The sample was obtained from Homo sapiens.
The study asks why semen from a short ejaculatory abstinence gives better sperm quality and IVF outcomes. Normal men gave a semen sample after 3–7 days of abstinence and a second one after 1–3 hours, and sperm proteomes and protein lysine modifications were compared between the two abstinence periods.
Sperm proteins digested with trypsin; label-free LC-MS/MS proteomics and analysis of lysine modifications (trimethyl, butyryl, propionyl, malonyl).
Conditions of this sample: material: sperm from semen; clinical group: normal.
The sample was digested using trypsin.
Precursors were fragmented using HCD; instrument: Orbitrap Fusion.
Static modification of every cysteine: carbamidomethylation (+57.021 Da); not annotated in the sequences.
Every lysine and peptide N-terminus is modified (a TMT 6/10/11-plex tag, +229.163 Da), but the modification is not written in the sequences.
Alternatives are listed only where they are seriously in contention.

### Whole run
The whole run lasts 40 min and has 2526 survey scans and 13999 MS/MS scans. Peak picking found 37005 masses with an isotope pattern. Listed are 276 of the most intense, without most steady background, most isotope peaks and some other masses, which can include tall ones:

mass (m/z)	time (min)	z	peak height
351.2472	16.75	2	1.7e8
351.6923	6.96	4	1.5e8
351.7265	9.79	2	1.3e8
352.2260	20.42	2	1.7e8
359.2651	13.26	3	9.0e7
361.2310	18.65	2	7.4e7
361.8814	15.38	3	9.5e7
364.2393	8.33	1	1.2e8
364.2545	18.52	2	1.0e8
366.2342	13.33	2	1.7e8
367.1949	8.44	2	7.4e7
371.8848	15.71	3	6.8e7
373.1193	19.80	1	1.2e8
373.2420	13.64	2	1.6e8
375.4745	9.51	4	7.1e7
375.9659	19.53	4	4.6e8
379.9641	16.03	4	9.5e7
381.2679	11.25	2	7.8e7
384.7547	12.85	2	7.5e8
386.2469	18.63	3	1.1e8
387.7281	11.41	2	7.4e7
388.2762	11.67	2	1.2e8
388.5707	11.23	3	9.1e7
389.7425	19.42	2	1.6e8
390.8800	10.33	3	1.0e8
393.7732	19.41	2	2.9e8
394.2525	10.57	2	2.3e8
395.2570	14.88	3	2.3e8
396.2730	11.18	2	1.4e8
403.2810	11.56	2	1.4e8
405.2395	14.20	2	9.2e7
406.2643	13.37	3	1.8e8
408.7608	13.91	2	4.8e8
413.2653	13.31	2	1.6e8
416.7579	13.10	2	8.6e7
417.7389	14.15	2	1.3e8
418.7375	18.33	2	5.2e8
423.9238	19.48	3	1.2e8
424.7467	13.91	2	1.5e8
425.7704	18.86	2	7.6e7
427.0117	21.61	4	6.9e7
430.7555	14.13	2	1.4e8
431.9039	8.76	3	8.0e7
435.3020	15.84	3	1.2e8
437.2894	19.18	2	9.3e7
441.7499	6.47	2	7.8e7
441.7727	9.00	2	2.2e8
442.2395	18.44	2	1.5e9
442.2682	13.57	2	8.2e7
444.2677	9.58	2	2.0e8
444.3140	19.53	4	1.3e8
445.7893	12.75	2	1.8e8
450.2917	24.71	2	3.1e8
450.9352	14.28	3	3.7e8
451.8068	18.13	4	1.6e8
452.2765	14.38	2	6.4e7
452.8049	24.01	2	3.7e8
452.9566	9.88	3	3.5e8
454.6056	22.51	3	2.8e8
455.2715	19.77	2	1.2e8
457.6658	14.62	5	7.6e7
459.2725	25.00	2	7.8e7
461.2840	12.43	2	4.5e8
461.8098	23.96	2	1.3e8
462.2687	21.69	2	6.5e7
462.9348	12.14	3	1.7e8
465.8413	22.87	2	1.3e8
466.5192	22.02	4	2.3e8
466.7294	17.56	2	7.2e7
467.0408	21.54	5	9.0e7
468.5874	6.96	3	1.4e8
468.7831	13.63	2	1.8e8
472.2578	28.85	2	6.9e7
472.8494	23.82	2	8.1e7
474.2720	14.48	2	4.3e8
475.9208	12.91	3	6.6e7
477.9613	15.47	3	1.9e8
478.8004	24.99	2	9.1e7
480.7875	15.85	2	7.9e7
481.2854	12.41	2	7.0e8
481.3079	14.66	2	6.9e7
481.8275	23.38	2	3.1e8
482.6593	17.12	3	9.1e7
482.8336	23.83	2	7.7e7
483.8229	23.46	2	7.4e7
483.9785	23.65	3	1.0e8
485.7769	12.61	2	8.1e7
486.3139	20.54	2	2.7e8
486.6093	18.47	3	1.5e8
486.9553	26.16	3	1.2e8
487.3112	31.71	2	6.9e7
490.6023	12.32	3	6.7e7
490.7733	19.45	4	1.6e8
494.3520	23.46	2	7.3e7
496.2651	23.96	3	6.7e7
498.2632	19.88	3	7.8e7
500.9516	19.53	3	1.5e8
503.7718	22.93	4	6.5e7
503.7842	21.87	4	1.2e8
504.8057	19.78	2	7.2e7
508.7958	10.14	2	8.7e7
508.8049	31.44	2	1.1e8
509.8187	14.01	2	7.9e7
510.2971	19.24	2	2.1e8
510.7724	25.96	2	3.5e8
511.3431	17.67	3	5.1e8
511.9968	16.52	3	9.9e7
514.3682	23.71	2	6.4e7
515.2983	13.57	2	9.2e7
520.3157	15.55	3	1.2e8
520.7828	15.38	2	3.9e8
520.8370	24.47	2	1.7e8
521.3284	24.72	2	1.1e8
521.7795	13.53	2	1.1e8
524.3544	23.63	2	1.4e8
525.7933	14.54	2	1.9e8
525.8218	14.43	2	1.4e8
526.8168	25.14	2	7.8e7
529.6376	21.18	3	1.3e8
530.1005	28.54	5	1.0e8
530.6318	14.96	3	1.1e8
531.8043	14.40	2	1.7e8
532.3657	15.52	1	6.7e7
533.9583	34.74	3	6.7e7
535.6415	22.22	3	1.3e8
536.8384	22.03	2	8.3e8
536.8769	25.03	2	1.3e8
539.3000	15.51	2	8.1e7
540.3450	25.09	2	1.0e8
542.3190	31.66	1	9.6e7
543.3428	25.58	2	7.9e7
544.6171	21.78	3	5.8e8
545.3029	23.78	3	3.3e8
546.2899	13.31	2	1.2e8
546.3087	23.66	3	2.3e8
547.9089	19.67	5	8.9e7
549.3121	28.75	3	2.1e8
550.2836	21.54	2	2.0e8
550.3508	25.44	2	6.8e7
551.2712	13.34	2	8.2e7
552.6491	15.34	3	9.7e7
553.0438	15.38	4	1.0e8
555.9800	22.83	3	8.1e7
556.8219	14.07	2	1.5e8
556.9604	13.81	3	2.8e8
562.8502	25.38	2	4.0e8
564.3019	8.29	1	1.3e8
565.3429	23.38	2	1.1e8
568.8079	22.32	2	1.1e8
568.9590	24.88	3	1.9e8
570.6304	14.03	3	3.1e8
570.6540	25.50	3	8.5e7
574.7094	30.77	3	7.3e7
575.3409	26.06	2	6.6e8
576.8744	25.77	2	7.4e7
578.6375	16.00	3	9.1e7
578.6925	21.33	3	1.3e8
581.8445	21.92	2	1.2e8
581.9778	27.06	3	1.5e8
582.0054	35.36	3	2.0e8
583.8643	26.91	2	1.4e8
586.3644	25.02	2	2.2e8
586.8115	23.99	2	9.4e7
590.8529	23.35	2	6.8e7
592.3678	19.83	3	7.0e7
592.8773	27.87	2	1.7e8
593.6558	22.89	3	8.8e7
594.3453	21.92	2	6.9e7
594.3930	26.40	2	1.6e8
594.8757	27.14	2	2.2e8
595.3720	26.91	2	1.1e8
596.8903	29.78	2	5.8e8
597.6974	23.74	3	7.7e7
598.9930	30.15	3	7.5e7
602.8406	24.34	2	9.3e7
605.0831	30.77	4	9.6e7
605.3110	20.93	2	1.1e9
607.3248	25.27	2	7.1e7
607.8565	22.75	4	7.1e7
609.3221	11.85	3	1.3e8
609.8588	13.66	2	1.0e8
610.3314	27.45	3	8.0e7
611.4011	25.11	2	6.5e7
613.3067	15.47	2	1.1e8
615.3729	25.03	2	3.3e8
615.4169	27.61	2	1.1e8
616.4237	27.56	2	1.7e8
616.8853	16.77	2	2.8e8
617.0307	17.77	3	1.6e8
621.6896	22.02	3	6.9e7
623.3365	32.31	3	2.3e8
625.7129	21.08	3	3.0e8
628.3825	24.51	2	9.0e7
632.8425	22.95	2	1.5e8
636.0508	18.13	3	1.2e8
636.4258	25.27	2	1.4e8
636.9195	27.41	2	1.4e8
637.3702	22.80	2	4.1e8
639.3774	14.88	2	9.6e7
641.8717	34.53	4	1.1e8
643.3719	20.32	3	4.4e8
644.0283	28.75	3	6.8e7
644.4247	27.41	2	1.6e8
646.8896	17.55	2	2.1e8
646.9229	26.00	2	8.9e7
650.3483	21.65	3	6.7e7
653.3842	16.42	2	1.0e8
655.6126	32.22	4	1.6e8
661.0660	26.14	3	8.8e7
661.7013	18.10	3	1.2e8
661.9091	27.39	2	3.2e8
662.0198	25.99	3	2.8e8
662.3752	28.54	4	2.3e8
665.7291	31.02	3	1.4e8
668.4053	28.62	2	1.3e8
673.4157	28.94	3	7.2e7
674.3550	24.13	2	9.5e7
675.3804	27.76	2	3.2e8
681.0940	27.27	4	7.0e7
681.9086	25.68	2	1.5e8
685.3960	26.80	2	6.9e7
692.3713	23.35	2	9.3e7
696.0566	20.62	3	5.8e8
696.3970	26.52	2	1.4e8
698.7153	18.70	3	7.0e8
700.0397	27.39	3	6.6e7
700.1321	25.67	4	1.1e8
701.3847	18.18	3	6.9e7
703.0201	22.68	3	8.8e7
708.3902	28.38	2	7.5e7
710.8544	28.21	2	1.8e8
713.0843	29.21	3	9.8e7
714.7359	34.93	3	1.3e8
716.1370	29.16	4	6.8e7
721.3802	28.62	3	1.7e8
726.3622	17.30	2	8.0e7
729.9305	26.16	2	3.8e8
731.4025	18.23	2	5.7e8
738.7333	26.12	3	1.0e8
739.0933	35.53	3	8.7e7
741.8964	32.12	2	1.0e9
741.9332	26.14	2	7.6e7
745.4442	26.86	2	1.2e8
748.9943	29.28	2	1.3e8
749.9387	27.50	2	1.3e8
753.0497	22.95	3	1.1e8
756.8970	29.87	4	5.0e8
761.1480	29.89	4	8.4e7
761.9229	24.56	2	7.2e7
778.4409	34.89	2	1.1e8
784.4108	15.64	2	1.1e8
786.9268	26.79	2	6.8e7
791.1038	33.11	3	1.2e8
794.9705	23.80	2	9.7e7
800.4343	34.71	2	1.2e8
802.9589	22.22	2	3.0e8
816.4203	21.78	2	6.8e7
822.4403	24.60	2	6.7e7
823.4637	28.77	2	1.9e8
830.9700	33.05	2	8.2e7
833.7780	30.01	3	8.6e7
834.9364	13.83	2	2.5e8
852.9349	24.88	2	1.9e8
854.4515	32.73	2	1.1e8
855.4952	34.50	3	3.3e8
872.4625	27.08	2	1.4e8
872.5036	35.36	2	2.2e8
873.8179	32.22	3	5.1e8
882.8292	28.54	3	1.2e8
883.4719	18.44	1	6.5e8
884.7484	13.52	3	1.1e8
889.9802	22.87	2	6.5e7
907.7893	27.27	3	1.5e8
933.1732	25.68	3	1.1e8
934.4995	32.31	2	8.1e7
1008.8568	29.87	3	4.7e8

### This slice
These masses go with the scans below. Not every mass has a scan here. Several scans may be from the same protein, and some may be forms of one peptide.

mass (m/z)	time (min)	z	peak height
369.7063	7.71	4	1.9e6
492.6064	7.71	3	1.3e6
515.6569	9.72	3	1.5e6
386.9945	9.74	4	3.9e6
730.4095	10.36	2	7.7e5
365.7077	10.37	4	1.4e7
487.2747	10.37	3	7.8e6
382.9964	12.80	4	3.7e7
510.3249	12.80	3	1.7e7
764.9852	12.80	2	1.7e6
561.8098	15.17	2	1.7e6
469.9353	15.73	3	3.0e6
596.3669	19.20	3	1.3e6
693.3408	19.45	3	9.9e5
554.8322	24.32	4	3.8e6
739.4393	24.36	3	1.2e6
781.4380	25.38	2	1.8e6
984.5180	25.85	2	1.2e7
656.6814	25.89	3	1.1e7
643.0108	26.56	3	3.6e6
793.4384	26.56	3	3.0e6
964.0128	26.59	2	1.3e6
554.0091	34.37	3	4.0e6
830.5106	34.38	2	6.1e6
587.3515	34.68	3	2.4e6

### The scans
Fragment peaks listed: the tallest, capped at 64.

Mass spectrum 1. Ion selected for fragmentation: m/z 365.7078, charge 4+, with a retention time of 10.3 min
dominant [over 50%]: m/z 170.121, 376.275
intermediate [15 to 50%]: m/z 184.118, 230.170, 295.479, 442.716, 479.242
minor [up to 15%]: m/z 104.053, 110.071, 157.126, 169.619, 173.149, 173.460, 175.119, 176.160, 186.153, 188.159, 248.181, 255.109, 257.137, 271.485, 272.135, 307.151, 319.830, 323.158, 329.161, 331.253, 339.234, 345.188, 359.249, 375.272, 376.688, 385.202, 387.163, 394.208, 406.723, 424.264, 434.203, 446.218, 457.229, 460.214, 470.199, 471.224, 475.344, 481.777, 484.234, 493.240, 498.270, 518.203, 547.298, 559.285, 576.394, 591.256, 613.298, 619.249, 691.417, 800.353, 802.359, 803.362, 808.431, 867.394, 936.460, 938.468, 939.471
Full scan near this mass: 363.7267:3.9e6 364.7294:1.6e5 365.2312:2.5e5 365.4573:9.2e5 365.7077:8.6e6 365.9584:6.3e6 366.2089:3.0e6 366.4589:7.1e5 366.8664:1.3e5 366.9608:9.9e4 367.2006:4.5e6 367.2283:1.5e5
Fragment matches: [(104.053, "imm(M)"), (110.071, "imm(H)"), (184.118, "b1 2+"), (230.170, "tag ion"), (257.137, "b4 3+"), (272.135, "internal DR"), (295.479, "b5 3+"), (307.151, "b3 2+"), (329.161, "b6 3+"), (339.234, "a1"), (359.249, "y1-NH3"), (376.275, "y1"), (376.688, "b4-NH3 2+"), (385.202, "b4 2+"), (387.163, "internal DRD"), (424.264, "y5 2+"), (434.203, "b5-NH3 2+"), (442.716, "b5 2+"), (475.344, "y2"), (481.777, "y6 2+"), (484.234, "b6-H2O 2+"), (493.240, "b6 2+"), (498.270, "b2"), (518.203, "internal MDRD"), (547.298, "y7 2+"), (576.394, "y3"), (613.298, "b3"), (691.417, "y4"), (867.394, "b5-NH3")]
Possible peptides:
- HMDRDTVK (prob. 0.99)
From: Sperm microtubule inner protein 8 (SPMIP8, Q6URK8)

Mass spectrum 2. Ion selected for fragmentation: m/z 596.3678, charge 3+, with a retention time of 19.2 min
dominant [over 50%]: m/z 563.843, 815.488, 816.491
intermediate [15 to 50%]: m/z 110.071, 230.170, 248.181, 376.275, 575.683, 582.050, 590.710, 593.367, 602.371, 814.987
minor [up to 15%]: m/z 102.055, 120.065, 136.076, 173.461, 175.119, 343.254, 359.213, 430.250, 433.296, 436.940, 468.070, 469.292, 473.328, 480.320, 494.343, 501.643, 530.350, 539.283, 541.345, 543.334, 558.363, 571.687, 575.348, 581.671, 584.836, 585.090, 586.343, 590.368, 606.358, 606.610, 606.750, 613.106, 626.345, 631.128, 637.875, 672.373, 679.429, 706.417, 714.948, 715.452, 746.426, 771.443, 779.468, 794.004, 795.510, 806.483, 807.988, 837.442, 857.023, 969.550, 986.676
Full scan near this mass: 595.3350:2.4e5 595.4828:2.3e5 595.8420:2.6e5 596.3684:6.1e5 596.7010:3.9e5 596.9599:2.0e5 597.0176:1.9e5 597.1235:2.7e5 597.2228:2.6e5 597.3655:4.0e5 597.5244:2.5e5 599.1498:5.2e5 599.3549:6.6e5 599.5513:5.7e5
Fragment matches: [(102.055, "imm(E)"), (230.170, "tag ion"), (359.213, "b1"), (376.275, "y1"), (430.250, "b2"), (480.320, "y4 2+"), (543.334, "b3"), (558.363, "y6 2+"), (590.368, "parent-H2O 3+"), (593.367, "b7 2+"), (602.371, "y3"), (672.373, "b4"), (679.429, "y8 2+"), (706.417, "b9 2+"), (714.948, "y9 2+"), (715.452, "y9 2+ M+1")]
Possible peptides:
- EALEGVKPEK (prob. 0.90)
From: Dynein axonemal heavy chain 12 (DNAH12, Q6ZR08)

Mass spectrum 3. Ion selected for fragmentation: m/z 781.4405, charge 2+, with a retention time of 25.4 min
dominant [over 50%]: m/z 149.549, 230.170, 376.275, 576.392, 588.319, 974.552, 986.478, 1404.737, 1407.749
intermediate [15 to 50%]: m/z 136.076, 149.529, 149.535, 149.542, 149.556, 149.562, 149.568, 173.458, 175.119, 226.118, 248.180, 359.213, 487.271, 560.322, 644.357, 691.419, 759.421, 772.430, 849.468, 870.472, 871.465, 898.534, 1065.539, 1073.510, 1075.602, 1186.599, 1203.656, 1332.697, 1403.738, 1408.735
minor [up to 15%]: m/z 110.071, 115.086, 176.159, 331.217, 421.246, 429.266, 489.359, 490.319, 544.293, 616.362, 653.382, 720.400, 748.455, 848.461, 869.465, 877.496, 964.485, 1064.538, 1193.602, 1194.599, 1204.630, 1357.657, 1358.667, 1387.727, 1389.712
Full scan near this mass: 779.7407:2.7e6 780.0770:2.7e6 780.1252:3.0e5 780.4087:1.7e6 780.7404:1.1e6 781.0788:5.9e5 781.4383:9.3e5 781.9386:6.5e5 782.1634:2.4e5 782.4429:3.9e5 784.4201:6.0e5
Fragment matches: [(230.170, "tag ion"), (331.217, "a1"), (359.213, "b1"), (376.275, "y1"), (487.271, "b2"), (489.359, "y2"), (560.322, "a3"), (576.392, "y3"), (588.319, "b3"), (691.419, "y4"), (772.430, "parent-H2O 2+"), (877.496, "y5"), (974.552, "y6"), (986.478, "b6"), (1073.510, "b7"), (1075.602, "y7"), (1186.599, "b8"), (1203.656, "y8")]
Possible peptides:
- EQTPWDSIK (prob. 0.90)
From: Endoplasmic reticulum metallopeptidase 1 (ERMP1, Q7Z2K6)

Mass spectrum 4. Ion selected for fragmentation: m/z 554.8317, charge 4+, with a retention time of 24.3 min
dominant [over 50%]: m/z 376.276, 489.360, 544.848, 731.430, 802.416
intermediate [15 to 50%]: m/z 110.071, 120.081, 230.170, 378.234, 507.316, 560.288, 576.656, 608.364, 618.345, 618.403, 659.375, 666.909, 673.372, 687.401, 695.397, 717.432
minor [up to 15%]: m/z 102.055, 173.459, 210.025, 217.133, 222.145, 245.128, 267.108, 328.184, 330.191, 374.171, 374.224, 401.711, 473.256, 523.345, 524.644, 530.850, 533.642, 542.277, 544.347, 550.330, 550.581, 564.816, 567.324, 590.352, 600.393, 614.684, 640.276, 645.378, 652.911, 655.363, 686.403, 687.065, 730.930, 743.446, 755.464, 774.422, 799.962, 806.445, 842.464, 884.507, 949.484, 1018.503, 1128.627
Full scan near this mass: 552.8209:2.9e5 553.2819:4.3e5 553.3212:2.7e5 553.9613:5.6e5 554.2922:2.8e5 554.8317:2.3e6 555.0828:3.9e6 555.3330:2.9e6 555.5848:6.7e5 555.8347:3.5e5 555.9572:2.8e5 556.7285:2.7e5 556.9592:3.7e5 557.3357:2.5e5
Fragment matches: [(102.055, "imm(E)"), (110.071, "imm(H)"), (120.081, "imm(F)"), (217.133, "internal PF-CO"), (230.170, "tag ion"), (245.128, "internal PF"), (267.108, "internal EH"), (374.171, "internal PFE"), (374.224, "b2"), (376.276, "y1"), (378.234, "y4 2+"), (489.360, "y2"), (533.642, "b10 3+"), (544.848, "b6 2+"), (550.330, "parent-H2O 4+"), (550.581, "parent-NH3 4+"), (564.816, "y7 2+"), (576.656, "b11 3+"), (590.352, "a4"), (600.393, "y3-H2O"), (618.345, "b4"), (618.403, "y3"), (640.276, "internal PFEHE"), (666.909, "b8 2+"), (731.430, "b5"), (743.446, "y8 2+"), (755.464, "y4"), (799.962, "b10 2+"), (884.507, "y5"), (1128.627, "y7")]
Possible peptides:
- GSPFIKPFEHEIK (prob. 0.99)
From: Dynein axonemal heavy chain 12 (DNAH12, Q6ZR08)

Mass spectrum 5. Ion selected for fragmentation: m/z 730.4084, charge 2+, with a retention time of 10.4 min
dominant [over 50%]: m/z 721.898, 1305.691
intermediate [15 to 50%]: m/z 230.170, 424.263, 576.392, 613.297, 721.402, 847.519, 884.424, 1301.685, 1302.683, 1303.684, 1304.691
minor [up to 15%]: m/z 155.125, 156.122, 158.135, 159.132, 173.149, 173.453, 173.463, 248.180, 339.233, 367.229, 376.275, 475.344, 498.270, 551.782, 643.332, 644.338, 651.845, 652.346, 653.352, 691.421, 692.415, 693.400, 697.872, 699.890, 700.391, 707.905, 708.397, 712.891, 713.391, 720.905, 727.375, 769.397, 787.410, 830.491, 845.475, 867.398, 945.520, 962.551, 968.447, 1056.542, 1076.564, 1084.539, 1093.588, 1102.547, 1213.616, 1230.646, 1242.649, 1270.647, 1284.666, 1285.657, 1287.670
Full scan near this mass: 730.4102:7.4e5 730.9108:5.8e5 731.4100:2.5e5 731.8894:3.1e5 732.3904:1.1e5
The same neutral mass as scan 1, in a different charge state and at about the same time. The peaks in common include that scan's b2, b3, y1, y2, y3, y4 and y5 2+.
Fragment matches: [(230.170, "tag ion"), (339.233, "a1"), (367.229, "b1"), (376.275, "y1"), (424.263, "y5 2+"), (475.344, "y2"), (498.270, "b2"), (576.392, "y3"), (613.297, "b3"), (691.421, "y4"), (721.402, "parent-H2O 2+"), (721.898, "parent-NH3 2+"), (769.397, "b4"), (830.491, "y5-NH3"), (847.519, "y5"), (867.398, "b5-NH3"), (884.424, "b5"), (945.520, "y6-NH3"), (962.551, "y6"), (968.447, "b6-NH3"), (1056.542, "a7"), (1076.564, "y7-NH3"), (1084.539, "b7"), (1093.588, "y7")]
Possible peptides:
- HMDRDTVK (prob. 0.99)
From: Sperm microtubule inner protein 8 (SPMIP8, Q6URK8)

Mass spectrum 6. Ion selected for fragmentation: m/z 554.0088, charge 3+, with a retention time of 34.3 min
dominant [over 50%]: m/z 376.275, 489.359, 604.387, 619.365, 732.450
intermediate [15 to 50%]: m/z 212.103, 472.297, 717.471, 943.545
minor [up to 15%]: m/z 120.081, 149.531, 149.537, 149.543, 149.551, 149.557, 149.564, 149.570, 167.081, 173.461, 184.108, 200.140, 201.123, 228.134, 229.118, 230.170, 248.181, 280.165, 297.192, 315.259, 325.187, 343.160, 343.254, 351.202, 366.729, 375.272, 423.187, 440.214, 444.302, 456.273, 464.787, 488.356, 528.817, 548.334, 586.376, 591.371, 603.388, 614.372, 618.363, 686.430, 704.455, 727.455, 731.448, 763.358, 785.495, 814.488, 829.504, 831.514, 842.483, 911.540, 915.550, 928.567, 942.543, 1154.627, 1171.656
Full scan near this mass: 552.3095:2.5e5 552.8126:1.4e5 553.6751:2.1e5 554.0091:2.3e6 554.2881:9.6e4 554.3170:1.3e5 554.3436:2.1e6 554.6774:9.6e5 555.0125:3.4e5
Fragment matches: [(120.081, "imm(F)"), (184.108, "internal PN-CO"), (200.140, "internal NL-CO"), (201.123, "internal LD-CO"), (212.103, "internal PN"), (228.134, "internal NL"), (229.118, "internal LD"), (230.170, "tag ion"), (315.259, "a1"), (325.187, "internal LPN"), (343.160, "internal NLD"), (343.254, "b1"), (376.275, "y1"), (440.214, "internal PNLD"), (444.302, "a2"), (456.273, "y6-NH3 2+"), (464.787, "y6 2+"), (472.297, "b2"), (489.359, "y2"), (548.334, "parent-NH3 3+"), (586.376, "y3-H2O"), (591.371, "a3"), (604.387, "y3"), (619.365, "b3"), (704.455, "a4"), (717.471, "y4"), (732.450, "b4"), (814.488, "y5-NH3"), (829.504, "b5"), (831.514, "y5"), (911.540, "y6-NH3"), (915.550, "a6"), (928.567, "y6"), (943.545, "b6"), (1154.627, "b8-NH3"), (1171.656, "b8")]
Possible peptides:
- LEFLPNLDIK (prob. 0.99)
From: Dynein axonemal heavy chain 12 (DNAH12, Q6ZR08)

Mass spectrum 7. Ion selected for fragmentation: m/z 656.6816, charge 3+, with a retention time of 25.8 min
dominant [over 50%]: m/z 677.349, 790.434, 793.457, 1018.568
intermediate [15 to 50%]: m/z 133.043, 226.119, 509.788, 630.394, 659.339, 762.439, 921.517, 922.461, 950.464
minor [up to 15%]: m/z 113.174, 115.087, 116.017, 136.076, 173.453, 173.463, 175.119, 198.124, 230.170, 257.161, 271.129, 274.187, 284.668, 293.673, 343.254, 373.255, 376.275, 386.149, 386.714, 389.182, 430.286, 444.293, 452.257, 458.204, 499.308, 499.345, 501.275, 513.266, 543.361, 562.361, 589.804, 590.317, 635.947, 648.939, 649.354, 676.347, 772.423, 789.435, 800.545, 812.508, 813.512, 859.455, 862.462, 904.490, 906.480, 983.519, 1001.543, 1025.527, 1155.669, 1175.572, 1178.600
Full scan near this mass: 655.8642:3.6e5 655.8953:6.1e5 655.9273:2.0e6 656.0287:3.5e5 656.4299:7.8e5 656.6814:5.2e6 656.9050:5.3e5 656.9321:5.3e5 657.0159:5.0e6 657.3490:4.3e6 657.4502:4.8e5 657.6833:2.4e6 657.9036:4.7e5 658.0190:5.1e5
Fragment matches: [(133.043, "imm(C(cam))"), (136.076, "imm(Y)"), (175.119, "y1"), (198.124, "internal PQ-CO"), (226.119, "internal PQ"), (230.170, "tag ion"), (257.161, "y2-NH3"), (274.187, "y2"), (343.254, "b1"), (373.255, "y3"), (386.149, "internal CPQ"), (389.182, "internal PQY"), (430.286, "b2"), (444.293, "y4"), (452.257, "y8-H2O 2+"), (458.204, "internal SLCP"), (501.275, "y9-NH3 2+"), (509.788, "y9 2+"), (543.361, "y5"), (589.804, "y10 2+"), (590.317, "b3"), (630.394, "y6"), (649.354, "a4"), (659.339, "b4-H2O"), (677.349, "b4"), (762.439, "a5"), (772.423, "b5-H2O"), (790.434, "b5"), (793.457, "y7"), (904.490, "y8-NH3"), (921.517, "y8"), (950.464, "b6"), (1001.543, "y9-NH3"), (1018.568, "y9"), (1175.572, "b8"), (1178.600, "y10")]
Possible peptides:
- LSCSLCPQYSVAVVR (prob. 0.99)
From: Radial spoke head protein 6 homolog A (RSPH6A, Q9H0K4)

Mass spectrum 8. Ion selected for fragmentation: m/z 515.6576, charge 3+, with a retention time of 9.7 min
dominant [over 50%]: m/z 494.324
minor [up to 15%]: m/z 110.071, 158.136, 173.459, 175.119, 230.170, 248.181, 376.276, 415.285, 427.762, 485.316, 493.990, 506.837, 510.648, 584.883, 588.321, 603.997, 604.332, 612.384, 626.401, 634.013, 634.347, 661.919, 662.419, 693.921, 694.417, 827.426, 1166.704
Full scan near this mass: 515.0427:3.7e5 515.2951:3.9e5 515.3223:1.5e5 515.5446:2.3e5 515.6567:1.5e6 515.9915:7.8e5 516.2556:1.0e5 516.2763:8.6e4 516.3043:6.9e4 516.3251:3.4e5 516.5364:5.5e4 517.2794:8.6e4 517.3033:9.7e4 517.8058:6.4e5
Fragment matches: [(110.071, "imm(H)"), (230.170, "tag ion"), (376.276, "y1"), (494.324, "parent-CH4SO 3+"), (506.837, "y5 2+"), (584.883, "y7 2+"), (604.332, "b4")]
Possible peptides:
- M(+15.99)GVAAHKK (prob. 0.90)
From: Protein S100-A8 (S100A8, P05109)

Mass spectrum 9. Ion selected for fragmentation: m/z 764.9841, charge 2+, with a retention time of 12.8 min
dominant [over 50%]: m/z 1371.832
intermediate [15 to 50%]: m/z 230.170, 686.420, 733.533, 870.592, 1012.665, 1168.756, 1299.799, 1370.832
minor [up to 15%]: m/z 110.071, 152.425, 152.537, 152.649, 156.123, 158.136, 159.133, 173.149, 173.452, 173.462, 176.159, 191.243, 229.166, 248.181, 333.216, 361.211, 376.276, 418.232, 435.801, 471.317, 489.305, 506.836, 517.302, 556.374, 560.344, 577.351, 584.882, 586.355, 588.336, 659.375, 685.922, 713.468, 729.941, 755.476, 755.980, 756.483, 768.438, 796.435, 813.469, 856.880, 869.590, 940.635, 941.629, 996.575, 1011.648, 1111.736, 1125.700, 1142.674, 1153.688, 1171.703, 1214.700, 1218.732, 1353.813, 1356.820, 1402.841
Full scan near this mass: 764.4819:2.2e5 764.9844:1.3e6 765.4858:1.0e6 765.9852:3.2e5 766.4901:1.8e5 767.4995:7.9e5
Relative to scan 8, this peptide measures about 16.00 Da lighter. Shared peaks include that scan's y1, y5 2+ and y7 2+. Moved by the same mass: that scan's b4 to 588.336.
Fragment matches: [(110.071, "imm(H)"), (230.170, "tag ion"), (333.216, "a1"), (361.211, "b1"), (376.276, "y1"), (418.232, "b2"), (471.317, "y4 2+"), (489.305, "a3"), (506.836, "y5 2+"), (517.302, "b3"), (556.374, "y6 2+"), (560.344, "a4"), (577.351, "b7 2+"), (584.882, "y7 2+"), (588.336, "b4"), (659.375, "b5"), (733.533, "y2"), (755.980, "parent-H2O 2+"), (756.483, "parent-H2O 2+ M+1"), (768.438, "a6"), (796.435, "b6"), (870.592, "y3"), (941.629, "y4"), (1012.665, "y5"), (1111.736, "y6"), (1125.700, "a7"), (1153.688, "b7"), (1168.756, "y7")]
Possible peptides:
- MGVAAHKK (prob. 0.99)
From: Protein S100-A8 (S100A8, P05109)

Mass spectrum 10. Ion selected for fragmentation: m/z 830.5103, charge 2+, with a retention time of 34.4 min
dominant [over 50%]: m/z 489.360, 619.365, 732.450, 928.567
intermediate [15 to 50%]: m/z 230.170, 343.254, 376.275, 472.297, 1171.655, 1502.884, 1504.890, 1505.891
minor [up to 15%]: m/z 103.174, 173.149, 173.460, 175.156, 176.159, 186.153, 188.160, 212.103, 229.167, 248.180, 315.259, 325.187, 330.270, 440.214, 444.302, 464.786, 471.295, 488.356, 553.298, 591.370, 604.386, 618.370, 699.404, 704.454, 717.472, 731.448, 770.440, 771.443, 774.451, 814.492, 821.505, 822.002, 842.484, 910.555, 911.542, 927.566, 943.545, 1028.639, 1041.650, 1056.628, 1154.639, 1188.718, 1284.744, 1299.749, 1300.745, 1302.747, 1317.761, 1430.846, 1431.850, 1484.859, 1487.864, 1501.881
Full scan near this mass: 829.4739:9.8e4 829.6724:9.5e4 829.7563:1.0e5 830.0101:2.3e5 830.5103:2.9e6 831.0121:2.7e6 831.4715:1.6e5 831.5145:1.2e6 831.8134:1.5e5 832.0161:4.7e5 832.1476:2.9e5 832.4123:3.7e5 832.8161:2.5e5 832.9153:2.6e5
Same neutral mass as scan 6, in a different charge state and at about the same time. Recurring here: that scan's b6, b8, y1, y2, y3, y4, y6 and y6 2+.
Fragment matches: [(212.103, "internal PN"), (230.170, "tag ion"), (315.259, "a1"), (325.187, "internal LPN"), (343.254, "b1"), (376.275, "y1"), (440.214, "internal PNLD"), (444.302, "a2"), (464.786, "y6 2+"), (472.297, "b2"), (489.360, "y2"), (553.298, "internal PNLDI"), (591.370, "a3"), (604.386, "y3"), (619.365, "b3"), (704.454, "a4"), (717.472, "y4"), (732.450, "b4"), (814.492, "y5-NH3"), (821.505, "parent-H2O 2+"), (822.002, "parent-H2O 2+ M+1"), (910.555, "y6-H2O"), (911.542, "y6-NH3"), (928.567, "y6"), (943.545, "b6"), (1028.639, "a7"), (1041.650, "y7"), (1056.628, "b7"), (1154.639, "b8-NH3"), (1171.655, "b8"), (1188.718, "y8"), (1284.744, "b9"), (1299.749, "y9-H2O"), (1300.745, "y9-NH3"), (1317.761, "y9")]
Possible peptides:
- LEFLPNLDIK (prob. 0.99)
From: Dynein axonemal heavy chain 12 (DNAH12, Q6ZR08)

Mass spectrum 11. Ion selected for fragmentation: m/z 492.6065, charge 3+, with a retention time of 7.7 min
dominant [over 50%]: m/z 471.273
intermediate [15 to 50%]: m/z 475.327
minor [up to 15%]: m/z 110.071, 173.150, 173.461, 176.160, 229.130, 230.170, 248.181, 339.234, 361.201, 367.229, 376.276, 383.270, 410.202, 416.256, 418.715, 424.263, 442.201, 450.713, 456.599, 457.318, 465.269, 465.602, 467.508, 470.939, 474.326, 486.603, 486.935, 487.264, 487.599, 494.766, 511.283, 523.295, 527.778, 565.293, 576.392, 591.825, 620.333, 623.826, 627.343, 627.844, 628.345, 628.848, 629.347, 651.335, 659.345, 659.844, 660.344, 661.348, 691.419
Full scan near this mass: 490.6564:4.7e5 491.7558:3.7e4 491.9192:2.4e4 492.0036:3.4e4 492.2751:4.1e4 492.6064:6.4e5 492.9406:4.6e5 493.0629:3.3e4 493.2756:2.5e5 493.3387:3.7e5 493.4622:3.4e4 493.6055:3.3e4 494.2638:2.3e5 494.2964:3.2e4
Against scan 5, the neutral mass is about 16.00 Da heavier. Recurring here: that scan's b1, y1, y3, y4 and y5 2+.
Fragment matches: [(110.071, "imm(H)"), (230.170, "tag ion"), (339.234, "a1"), (367.229, "b1"), (376.276, "y1"), (424.263, "y5 2+"), (442.201, "b5-NH3 2+"), (450.713, "b5 2+"), (471.273, "parent-CH4SO 3+"), (486.603, "parent-H2O 3+"), (486.935, "parent-NH3 3+"), (565.293, "b3-CH4SO"), (576.392, "y3"), (691.419, "y4")]
Possible peptides:
- HM(+15.99)DRDTVK (prob. 0.90)
From: Sperm microtubule inner protein 8 (SPMIP8, Q6URK8)

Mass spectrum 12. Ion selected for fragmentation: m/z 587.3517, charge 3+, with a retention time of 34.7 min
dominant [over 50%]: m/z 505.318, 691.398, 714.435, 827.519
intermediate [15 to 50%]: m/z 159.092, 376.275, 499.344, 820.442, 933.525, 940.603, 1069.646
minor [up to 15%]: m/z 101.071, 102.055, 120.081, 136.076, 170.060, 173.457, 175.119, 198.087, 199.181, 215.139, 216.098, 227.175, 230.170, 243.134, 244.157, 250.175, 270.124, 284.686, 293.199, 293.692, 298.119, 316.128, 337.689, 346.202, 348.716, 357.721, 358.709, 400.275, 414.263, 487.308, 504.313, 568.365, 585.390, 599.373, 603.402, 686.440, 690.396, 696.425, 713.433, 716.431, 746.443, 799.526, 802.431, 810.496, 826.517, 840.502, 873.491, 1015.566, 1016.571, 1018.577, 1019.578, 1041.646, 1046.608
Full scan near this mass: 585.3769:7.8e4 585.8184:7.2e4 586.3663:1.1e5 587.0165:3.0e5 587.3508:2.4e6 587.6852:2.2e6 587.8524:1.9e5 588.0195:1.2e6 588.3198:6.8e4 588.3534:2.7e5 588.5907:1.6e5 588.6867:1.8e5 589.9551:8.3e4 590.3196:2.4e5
Fragment matches: [(101.071, "imm(Q)"), (102.055, "imm(E)"), (159.092, "imm(W)"), (198.087, "internal SQ-H2O"), (199.181, "internal LL-CO"), (215.139, "internal LE-CO"), (216.098, "internal SQ"), (227.175, "internal LL"), (230.170, "tag ion"), (243.134, "internal LE"), (244.157, "y2-H2O 2+"), (298.119, "internal EW-H2O"), (316.128, "internal EW"), (337.689, "y3-NH3 2+"), (346.202, "y3 2+"), (376.275, "y1"), (400.275, "b2"), (487.308, "y2-H2O"), (499.344, "b3"), (505.318, "y2"), (568.365, "b4-H2O"), (686.440, "a5"), (691.398, "y3"), (696.425, "b5-H2O"), (714.435, "b5"), (799.526, "a6"), (802.431, "y4-H2O"), (810.496, "b6-NH3"), (820.442, "y4"), (827.519, "b6"), (933.525, "y5"), (940.603, "b7"), (1041.646, "a8"), (1046.608, "y6"), (1069.646, "b8")]
Possible peptides:
- GLVSQLLEWEK (prob. 0.99)
From: Serine/threonine/tyrosine-interacting-like protein 1 (STYXL1, Q9Y6J8)

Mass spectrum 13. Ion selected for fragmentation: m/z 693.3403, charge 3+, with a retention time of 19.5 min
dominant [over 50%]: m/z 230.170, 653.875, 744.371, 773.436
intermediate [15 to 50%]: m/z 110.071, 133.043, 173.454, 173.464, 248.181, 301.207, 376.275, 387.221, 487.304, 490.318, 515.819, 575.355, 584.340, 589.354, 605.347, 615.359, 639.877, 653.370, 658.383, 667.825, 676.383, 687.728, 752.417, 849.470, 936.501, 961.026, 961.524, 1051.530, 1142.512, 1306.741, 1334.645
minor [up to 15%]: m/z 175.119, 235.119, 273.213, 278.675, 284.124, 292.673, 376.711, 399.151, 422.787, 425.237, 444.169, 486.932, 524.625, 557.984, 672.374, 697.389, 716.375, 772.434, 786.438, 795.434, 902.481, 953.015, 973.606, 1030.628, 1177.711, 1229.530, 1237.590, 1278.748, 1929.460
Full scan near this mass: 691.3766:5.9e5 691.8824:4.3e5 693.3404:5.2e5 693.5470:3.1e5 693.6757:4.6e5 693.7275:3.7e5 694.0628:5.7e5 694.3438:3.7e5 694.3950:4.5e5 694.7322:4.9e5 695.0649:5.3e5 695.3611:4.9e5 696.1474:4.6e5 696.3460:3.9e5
Fragment matches: [(110.071, "imm(H)"), (133.043, "imm(C(cam))"), (175.119, "y1"), (230.170, "tag ion"), (273.213, "a1"), (284.124, "internal PGE"), (301.207, "b1"), (376.711, "y6 2+"), (399.151, "internal PGED"), (425.237, "y7 2+"), (444.169, "internal PWC"), (487.304, "y4"), (584.340, "b3"), (615.359, "y5"), (667.825, "y12 2+"), (716.375, "a4"), (744.371, "b4"), (752.417, "y6"), (849.470, "y7"), (936.501, "y8"), (1051.530, "y9"), (1142.512, "b8"), (1237.590, "y11"), (1334.645, "y12")]
Possible peptides:
- APWCPGEDSPHQAQLR (prob. 0.99)
From: Signal peptide peptidase-like 2C (SPPL2C, Q8IUH8)
Looks chimeric with: KGTVEGFEPADNK, charge 3, m/z 693.73; its peaks: y1 376.275, y2 490.318, y3 605.347, y4 676.383, y5 773.436, y6 902.481, b5 973.606, b6 1030.628, b8 1306.741

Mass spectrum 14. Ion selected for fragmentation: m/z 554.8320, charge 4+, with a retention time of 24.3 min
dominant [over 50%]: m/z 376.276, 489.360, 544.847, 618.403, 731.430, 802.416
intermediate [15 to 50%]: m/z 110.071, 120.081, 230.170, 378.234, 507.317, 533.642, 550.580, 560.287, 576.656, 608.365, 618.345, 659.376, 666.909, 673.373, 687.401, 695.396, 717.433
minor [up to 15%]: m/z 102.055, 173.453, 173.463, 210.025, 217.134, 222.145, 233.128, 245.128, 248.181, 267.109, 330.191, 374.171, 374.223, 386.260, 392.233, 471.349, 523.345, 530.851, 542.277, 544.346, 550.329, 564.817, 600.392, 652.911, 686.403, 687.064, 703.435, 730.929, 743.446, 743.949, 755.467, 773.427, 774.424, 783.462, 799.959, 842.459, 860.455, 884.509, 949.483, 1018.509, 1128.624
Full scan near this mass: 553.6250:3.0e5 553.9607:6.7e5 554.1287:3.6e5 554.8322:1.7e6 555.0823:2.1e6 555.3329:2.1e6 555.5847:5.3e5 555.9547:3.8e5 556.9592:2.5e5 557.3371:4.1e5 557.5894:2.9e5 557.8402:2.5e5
The same precursor as scan 4 and at about the same time. Recurring here: that scan's y2, y3, y4, y4 2+, y5, y7, y7 2+ and y8 2+.
Fragment matches: [(102.055, "imm(E)"), (110.071, "imm(H)"), (120.081, "imm(F)"), (217.134, "internal PF-CO"), (230.170, "tag ion"), (245.128, "internal PF"), (267.109, "internal EH"), (374.171, "internal PFE"), (374.223, "b2"), (376.276, "y1"), (378.234, "y4 2+"), (471.349, "y2-H2O"), (489.360, "y2"), (533.642, "b10 3+"), (544.847, "b6 2+"), (550.329, "parent-H2O 4+"), (550.580, "parent-NH3 4+"), (564.817, "y7 2+"), (576.656, "b11 3+"), (600.392, "y3-H2O"), (618.345, "b4"), (618.403, "y3"), (666.909, "b8 2+"), (703.435, "a5"), (731.430, "b5"), (743.446, "y8 2+"), (743.949, "y8 2+ M+1"), (755.467, "y4"), (799.959, "b10 2+"), (884.509, "y5"), (1128.624, "y7")]
Possible peptides:
- GSPFIKPFEHEIK (prob. 0.99)
From: Dynein axonemal heavy chain 12 (DNAH12, Q6ZR08)

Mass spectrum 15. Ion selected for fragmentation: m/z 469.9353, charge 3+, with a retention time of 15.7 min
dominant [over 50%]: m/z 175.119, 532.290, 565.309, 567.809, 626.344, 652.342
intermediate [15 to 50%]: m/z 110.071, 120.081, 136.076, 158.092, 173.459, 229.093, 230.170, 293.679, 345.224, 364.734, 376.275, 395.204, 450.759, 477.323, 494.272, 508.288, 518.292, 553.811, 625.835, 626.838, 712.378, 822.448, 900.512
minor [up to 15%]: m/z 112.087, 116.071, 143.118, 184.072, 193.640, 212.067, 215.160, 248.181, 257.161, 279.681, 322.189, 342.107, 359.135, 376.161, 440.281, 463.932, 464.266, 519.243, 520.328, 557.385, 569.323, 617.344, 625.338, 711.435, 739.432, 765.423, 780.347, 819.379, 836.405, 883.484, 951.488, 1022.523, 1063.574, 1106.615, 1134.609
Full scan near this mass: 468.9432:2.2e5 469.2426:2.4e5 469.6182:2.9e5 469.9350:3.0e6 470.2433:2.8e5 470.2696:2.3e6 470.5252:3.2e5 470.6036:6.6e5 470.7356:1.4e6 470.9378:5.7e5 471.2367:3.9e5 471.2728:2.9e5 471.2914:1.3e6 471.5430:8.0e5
Fragment matches: [(112.087, "imm(R-NH3)"), (136.076, "imm(Y)"), (158.092, "y1-NH3"), (175.119, "y1"), (193.640, "b1 2+"), (230.170, "tag ion"), (257.161, "y2-NH3"), (293.679, "b3 2+"), (322.189, "b4 2+"), (345.224, "y3"), (440.281, "b2-NH3"), (450.759, "b7 2+"), (463.932, "parent-H2O 3+"), (464.266, "parent-H2O 3+ M+1"), (508.288, "y4"), (532.290, "b8 2+"), (565.309, "y5"), (567.809, "b9 2+"), (569.323, "b3-NH3"), (617.344, "b10 2+"), (626.344, "b4-NH3"), (652.342, "y6"), (739.432, "b5-NH3"), (765.423, "y7"), (822.448, "y8"), (883.484, "b7-NH3"), (900.512, "b7"), (951.488, "y9"), (1022.523, "y10"), (1063.574, "b8"), (1106.615, "a9"), (1134.609, "b9")]
Possible peptides:
- RAEGLSGYAVR (prob. 0.99)
From: Sperm microtubule inner protein 8 (SPMIP8, Q6URK8)

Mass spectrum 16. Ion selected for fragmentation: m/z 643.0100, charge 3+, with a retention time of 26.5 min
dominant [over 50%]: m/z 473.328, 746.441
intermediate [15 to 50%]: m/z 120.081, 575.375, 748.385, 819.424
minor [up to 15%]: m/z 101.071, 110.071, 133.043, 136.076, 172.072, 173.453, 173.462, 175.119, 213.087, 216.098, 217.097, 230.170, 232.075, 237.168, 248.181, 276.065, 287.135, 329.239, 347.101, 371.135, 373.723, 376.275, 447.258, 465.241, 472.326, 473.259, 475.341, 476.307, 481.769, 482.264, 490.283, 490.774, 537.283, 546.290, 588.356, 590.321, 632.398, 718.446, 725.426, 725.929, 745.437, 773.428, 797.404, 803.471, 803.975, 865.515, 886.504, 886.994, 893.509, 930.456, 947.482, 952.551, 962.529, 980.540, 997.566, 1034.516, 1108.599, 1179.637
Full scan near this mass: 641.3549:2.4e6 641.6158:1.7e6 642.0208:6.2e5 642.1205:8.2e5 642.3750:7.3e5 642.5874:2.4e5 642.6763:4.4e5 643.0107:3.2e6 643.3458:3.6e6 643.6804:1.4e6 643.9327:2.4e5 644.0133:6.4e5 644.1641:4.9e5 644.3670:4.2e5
Fragment matches: [(101.071, "imm(Q)"), (120.081, "imm(F)"), (133.043, "imm(C(cam))"), (172.072, "internal GN"), (213.087, "internal DP"), (216.098, "internal SQ"), (230.170, "tag ion"), (232.075, "internal AC"), (237.168, "y2 2+"), (276.065, "internal CD"), (287.135, "internal SQA"), (329.239, "b1"), (347.101, "internal ACD"), (376.275, "y1"), (465.241, "y6-H2O 2+"), (473.328, "y2"), (476.307, "b2"), (575.375, "b3"), (588.356, "y3"), (632.398, "b4"), (718.446, "a5"), (746.441, "b5"), (748.385, "y4"), (819.424, "y5"), (865.515, "a6"), (893.509, "b6"), (930.456, "y6-NH3"), (947.482, "y6"), (952.551, "a7"), (962.529, "b7-H2O"), (980.540, "b7"), (1034.516, "y7"), (1108.599, "b8"), (1179.637, "b9")]
Possible peptides:
- VFVGNFSQACDPK (prob. 0.99)
From: Serine/threonine/tyrosine-interacting-like protein 1 (STYXL1, Q9Y6J8)

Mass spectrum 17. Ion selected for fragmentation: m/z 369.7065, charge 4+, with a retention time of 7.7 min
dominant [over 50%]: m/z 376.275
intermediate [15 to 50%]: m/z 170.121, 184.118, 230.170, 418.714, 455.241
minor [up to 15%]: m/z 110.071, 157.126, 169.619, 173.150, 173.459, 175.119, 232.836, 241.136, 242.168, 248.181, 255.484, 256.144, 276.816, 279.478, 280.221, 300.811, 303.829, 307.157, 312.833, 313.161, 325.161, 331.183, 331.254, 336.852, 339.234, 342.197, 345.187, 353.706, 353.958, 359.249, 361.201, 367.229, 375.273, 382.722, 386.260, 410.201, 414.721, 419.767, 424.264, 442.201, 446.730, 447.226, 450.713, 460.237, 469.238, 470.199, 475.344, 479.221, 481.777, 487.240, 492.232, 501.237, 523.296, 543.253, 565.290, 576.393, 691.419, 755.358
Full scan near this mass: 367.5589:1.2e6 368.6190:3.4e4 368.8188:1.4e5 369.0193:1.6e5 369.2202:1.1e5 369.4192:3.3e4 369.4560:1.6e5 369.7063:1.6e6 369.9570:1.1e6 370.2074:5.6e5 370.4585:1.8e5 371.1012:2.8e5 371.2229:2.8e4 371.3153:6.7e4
Same neutral mass as scan 11, at another charge and at about the same time. The peaks in common include that scan's b1, b5 2+, y1, y3, y4 and y5 2+.
Fragment matches: [(110.071, "imm(H)"), (184.118, "b1 2+"), (230.170, "tag ion"), (300.811, "b5 3+"), (339.234, "a1"), (353.706, "parent-CH4SO 4+"), (353.958, "parent-CH4SO 4+ M+1"), (359.249, "y1-NH3"), (367.229, "b1"), (376.275, "y1"), (424.264, "y5 2+"), (442.201, "b5-NH3 2+"), (450.713, "b5 2+"), (475.344, "y2"), (481.777, "y6 2+"), (492.232, "b6-H2O 2+"), (501.237, "b6 2+"), (565.290, "b3-CH4SO"), (576.393, "y3"), (691.419, "y4")]
Possible peptides:
- HM(+15.99)DRDTVK (prob. 0.99)
From: Sperm microtubule inner protein 8 (SPMIP8, Q6URK8)

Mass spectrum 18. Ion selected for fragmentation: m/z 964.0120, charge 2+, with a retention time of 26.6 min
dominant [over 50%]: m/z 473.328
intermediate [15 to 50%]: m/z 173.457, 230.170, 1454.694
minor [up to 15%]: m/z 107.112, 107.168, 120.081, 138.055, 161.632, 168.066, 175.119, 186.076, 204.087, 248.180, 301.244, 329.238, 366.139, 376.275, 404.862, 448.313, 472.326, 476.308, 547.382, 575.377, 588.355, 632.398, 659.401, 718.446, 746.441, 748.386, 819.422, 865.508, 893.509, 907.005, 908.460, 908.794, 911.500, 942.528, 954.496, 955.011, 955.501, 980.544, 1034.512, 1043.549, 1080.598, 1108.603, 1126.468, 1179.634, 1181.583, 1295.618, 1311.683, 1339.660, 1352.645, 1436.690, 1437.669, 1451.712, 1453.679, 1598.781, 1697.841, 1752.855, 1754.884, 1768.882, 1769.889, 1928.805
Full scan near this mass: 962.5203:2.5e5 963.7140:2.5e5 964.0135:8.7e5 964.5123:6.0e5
Same neutral mass as scan 16, in a different charge state and at about the same time. Recurring here: scan 16's b8, b9, y1, y2, y3, y4, y5 and y7.
Fragment matches: [(120.081, "imm(F)"), (230.170, "tag ion"), (301.244, "a1"), (329.238, "b1"), (376.275, "y1"), (448.313, "a2"), (473.328, "y2"), (476.308, "b2"), (547.382, "a3"), (575.377, "b3"), (588.355, "y3"), (632.398, "b4"), (718.446, "a5"), (746.441, "b5"), (748.386, "y4"), (819.422, "y5"), (865.508, "a6"), (893.509, "b6"), (955.011, "parent-H2O 2+"), (955.501, "parent-NH3 2+"), (980.544, "b7"), (1034.512, "y7"), (1080.598, "a8"), (1108.603, "b8"), (1179.634, "b9"), (1181.583, "y8"), (1295.618, "y9"), (1339.660, "b10"), (1352.645, "y10"), (1436.690, "b11-H2O"), (1437.669, "b11-NH3"), (1451.712, "y11"), (1454.694, "b11"), (1598.781, "y12")]
Possible peptides:
- VFVGNFSQACDPK (prob. 0.99)
From: Serine/threonine/tyrosine-interacting-like protein 1 (STYXL1, Q9Y6J8)

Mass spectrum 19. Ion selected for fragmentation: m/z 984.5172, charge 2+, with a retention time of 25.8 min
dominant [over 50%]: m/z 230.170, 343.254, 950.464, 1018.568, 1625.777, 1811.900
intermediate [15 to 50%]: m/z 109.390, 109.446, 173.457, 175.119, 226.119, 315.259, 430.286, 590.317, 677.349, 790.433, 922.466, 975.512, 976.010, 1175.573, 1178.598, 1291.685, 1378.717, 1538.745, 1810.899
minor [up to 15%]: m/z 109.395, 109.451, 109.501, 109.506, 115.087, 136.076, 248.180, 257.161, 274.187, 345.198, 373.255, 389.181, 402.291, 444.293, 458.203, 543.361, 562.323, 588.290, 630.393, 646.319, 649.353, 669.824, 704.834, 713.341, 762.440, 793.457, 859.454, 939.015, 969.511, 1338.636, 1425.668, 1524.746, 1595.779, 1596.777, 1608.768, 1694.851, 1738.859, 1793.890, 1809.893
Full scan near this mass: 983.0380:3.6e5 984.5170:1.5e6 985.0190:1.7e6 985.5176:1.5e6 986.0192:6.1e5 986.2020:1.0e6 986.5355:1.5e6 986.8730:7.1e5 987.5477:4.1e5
Same neutral mass as scan 7, in a different charge state and at about the same time. Recurring here: that scan's y2, y3, y4, y5, y6, y7, y9 and y10.
Fragment matches: [(136.076, "imm(Y)"), (175.119, "y1"), (226.119, "internal PQ"), (230.170, "tag ion"), (257.161, "y2-NH3"), (274.187, "y2"), (315.259, "a1"), (343.254, "b1"), (373.255, "y3"), (389.181, "internal PQY"), (402.291, "a2"), (430.286, "b2"), (444.293, "y4"), (458.203, "internal SLCP"), (543.361, "y5"), (562.323, "a3"), (590.317, "b3"), (630.393, "y6"), (646.319, "internal PQYSVA"), (649.353, "a4"), (677.349, "b4"), (762.440, "a5"), (790.433, "b5"), (793.457, "y7"), (922.466, "a6"), (950.464, "b6"), (975.512, "parent-H2O 2+"), (976.010, "parent-NH3 2+"), (1018.568, "y9"), (1175.573, "b8"), (1178.598, "y10"), (1291.685, "y11"), (1338.636, "b9"), (1378.717, "y12"), (1425.668, "b10"), (1524.746, "b11"), (1538.745, "y13"), (1595.779, "b12"), (1596.777, "b12 M+1"), (1625.777, "y14"), (1694.851, "b13")]
Possible peptides:
- LSCSLCPQYSVAVVR (prob. 0.99)
From: Radial spoke head protein 6 homolog A (RSPH6A, Q9H0K4)

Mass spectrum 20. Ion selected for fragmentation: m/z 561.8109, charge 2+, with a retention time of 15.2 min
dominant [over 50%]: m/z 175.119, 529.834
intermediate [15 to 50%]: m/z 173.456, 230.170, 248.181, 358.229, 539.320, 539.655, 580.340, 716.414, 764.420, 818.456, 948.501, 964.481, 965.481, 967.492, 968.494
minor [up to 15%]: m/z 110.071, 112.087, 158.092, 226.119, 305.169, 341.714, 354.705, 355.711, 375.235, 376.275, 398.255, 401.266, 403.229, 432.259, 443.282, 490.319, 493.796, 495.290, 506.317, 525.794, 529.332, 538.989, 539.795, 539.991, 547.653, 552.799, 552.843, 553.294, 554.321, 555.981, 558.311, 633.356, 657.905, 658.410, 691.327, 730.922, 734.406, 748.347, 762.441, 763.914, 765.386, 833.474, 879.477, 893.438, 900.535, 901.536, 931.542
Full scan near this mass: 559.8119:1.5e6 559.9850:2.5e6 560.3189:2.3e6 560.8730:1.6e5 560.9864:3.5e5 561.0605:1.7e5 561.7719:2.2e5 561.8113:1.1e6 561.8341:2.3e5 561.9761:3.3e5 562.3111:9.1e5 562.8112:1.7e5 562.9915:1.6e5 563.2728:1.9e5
Fragment matches: [(112.087, "imm(R-NH3)"), (158.092, "y1-NH3"), (175.119, "y1"), (230.170, "tag ion"), (358.229, "b1"), (552.799, "parent-H2O 2+"), (553.294, "parent-NH3 2+"), (633.356, "b3"), (734.406, "b4"), (765.386, "y6"), (833.474, "b5"), (948.501, "b6")]
Possible peptides:
- QFQTVDR (prob. 0.98)
From: Dynein axonemal heavy chain 12 (DNAH12, Q6ZR08)
Looks chimeric with: NVHPQYPEGGK, charge 3, m/z 561.98; its peaks: y1 376.275, b2 443.282, y3 490.319, b3 580.340, y5 716.414, y6 879.477

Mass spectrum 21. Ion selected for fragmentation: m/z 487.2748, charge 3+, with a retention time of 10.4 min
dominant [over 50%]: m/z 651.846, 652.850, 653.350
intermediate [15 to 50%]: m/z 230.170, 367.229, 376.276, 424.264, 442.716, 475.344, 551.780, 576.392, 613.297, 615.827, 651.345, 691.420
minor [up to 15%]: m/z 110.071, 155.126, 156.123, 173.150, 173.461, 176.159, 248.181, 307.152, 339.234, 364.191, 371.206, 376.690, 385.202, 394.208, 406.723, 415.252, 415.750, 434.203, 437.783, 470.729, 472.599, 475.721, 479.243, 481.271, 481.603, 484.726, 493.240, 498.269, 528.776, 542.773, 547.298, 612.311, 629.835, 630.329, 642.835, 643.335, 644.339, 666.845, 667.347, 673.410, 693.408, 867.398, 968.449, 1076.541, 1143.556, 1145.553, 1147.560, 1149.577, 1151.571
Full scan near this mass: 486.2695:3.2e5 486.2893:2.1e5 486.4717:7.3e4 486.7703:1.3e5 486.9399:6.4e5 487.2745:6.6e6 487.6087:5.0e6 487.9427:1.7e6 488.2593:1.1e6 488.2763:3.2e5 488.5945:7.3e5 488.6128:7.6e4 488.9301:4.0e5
Same neutral mass as scan 5, in a different charge state and at about the same time. The peaks in common include that scan's b1, b2, b3, y1, y2, y3, y4 and y5 2+.
Fragment matches: [(110.071, "imm(H)"), (230.170, "tag ion"), (307.152, "b3 2+"), (339.234, "a1"), (367.229, "b1"), (376.276, "y1"), (376.690, "b4-NH3 2+"), (385.202, "b4 2+"), (415.750, "y5-NH3 2+"), (424.264, "y5 2+"), (434.203, "b5-NH3 2+"), (442.716, "b5 2+"), (475.344, "y2"), (481.271, "parent-H2O 3+"), (481.603, "parent-NH3 3+"), (484.726, "b6-NH3 2+"), (493.240, "b6 2+"), (498.269, "b2"), (542.773, "b7 2+"), (547.298, "y7 2+"), (576.392, "y3"), (613.297, "b3"), (673.410, "y4-H2O"), (691.420, "y4"), (867.398, "b5-NH3"), (968.449, "b6-NH3")]
Possible peptides:
- HMDRDTVK (prob. 0.99)
From: Sperm microtubule inner protein 8 (SPMIP8, Q6URK8)

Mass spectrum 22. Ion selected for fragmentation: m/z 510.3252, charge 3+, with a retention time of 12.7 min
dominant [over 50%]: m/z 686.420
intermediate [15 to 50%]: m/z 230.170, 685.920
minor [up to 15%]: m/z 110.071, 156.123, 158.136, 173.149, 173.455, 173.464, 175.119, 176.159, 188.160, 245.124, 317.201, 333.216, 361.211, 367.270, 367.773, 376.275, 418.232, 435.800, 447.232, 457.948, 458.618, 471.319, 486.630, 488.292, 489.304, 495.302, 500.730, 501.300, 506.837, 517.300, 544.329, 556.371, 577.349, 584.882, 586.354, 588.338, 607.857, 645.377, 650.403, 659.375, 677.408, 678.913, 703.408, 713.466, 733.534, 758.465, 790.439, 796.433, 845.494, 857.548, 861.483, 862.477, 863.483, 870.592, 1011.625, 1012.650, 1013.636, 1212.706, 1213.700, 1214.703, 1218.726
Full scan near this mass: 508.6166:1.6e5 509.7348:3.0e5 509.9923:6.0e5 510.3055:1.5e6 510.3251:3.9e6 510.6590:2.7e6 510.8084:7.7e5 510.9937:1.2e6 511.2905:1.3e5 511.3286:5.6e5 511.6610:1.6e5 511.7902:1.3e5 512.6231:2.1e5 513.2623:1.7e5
The same neutral mass as scan 9, in a different charge state and at about the same time. Shared peaks include scan 9's b7 2+, y1, y2, y3, y4 2+, y5 2+, y6 2+ and y7 2+.
Fragment matches: [(110.071, "imm(H)"), (230.170, "tag ion"), (333.216, "a1"), (361.211, "b1"), (367.270, "y2 2+"), (376.275, "y1"), (418.232, "b2"), (435.800, "y3 2+"), (471.319, "y4 2+"), (489.304, "a3"), (506.837, "y5 2+"), (517.300, "b3"), (556.371, "y6 2+"), (577.349, "b7 2+"), (584.882, "y7 2+"), (588.338, "b4"), (659.375, "b5"), (733.534, "y2"), (796.433, "b6"), (870.592, "y3")]
Possible peptides:
- MGVAAHKK (prob. 0.99)
From: Protein S100-A8 (S100A8, P05109)
Looks chimeric with: SVQTISR, charge 2, m/z 510.31; its peaks: y1 175.119, b3 544.329, b4 645.377, y6 703.408, b5 758.465, b6 845.494

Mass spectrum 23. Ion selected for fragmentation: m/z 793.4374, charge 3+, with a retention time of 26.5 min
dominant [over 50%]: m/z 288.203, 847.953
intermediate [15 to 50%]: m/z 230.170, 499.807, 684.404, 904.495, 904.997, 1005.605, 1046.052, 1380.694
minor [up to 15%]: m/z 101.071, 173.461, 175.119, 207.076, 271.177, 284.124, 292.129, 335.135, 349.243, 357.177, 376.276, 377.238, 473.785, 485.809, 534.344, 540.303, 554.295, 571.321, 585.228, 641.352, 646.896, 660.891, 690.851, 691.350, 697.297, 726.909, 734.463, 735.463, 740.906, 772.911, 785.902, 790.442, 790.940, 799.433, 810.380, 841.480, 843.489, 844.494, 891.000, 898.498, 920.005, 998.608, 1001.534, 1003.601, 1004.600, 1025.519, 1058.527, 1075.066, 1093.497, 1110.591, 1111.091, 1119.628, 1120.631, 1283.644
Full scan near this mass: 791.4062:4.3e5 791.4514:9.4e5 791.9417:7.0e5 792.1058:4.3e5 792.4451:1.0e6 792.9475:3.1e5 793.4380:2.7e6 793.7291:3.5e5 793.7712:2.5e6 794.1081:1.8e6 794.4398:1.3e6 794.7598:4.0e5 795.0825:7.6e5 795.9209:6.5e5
Fragment matches: [(101.071, "imm(Q)"), (175.119, "y1"), (230.170, "tag ion"), (271.177, "y2-NH3"), (284.124, "internal PAD"), (288.203, "y2"), (349.243, "a1"), (377.238, "b1"), (499.807, "b4 2+"), (540.303, "b2"), (554.295, "y5-NH3"), (571.321, "y5"), (641.352, "b3"), (660.891, "b7 2+"), (684.404, "y6"), (690.851, "y12 2+"), (691.350, "y12 2+ M+1"), (697.297, "internal PPQCVD"), (740.906, "b8 2+"), (790.442, "b9 2+"), (790.940, "b9 2+ M+1"), (799.433, "y7"), (847.953, "b10 2+"), (898.498, "y8"), (904.495, "b11 2+"), (904.997, "b11 2+ M+1"), (920.005, "y14 2+"), (998.608, "b4"), (1001.534, "y15 2+"), (1046.052, "b14 2+"), (1058.527, "y9"), (1283.644, "y11"), (1380.694, "y12")]
Possible peptides:
- FYTKPPQCVDIPADLR (prob. 0.99)
From: Secreted frizzled-related protein 1 (SFRP1, Q8N474)

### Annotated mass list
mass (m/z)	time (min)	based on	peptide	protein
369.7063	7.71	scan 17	HM(+15.99)DRDTVK	SPMIP8
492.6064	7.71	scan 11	HM(+15.99)DRDTVK	SPMIP8
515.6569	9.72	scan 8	M(+15.99)GVAAHKK	S100A8
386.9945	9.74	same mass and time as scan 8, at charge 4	M(+15.99)GVAAHKK	S100A8
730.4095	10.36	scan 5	HMDRDTVK	SPMIP8
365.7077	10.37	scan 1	HMDRDTVK	SPMIP8
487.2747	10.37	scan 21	HMDRDTVK	SPMIP8
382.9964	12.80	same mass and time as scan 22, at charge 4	MGVAAHKK	S100A8
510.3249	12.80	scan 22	MGVAAHKK	S100A8
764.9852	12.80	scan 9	MGVAAHKK	S100A8
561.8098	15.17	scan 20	QFQTVDR	DNAH12
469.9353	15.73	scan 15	RAEGLSGYAVR	SPMIP8
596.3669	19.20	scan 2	EALEGVKPEK	DNAH12
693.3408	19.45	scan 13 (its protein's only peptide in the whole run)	APWCPGEDSPHQAQLR	SPPL2C (rests on one peptide)
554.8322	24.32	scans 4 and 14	GSPFIKPFEHEIK	DNAH12
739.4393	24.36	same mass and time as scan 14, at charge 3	GSPFIKPFEHEIK	DNAH12
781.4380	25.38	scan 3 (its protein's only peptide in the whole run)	EQTPWDSIK	ERMP1 (rests on one peptide)
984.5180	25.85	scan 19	LSCSLCPQYSVAVVR	RSPH6A
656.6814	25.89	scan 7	LSCSLCPQYSVAVVR	RSPH6A
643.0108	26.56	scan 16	VFVGNFSQACDPK	STYXL1
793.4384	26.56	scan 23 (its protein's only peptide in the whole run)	FYTKPPQCVDIPADLR	SFRP1 (rests on one peptide)
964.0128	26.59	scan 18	VFVGNFSQACDPK	STYXL1
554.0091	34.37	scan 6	LEFLPNLDIK	DNAH12
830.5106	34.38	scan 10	LEFLPNLDIK	DNAH12
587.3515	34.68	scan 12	GLVSQLLEWEK	STYXL1

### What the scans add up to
- Scans 1, 5, 11, 15, 17 and 21: 2 peptides of Sperm microtubule inner protein 8 (SPMIP8, Q6URK8). These scans cover residues 51-58 and 153-163 of its 216 residues.
- Scans 2, 4, 6, 10, 14 and 20: 4 peptides of Dynein axonemal heavy chain 12 (DNAH12, Q6ZR08). These scans cover residues 275-284, 877-889, 934-940 and 1031-1040 of its 3092 residues.
- Scans 12, 16 and 18: 2 peptides of Serine/threonine/tyrosine-interacting-like protein 1 (STYXL1, Q9Y6J8). These scans cover residues 168-180 and 288-298 of its 313 residues.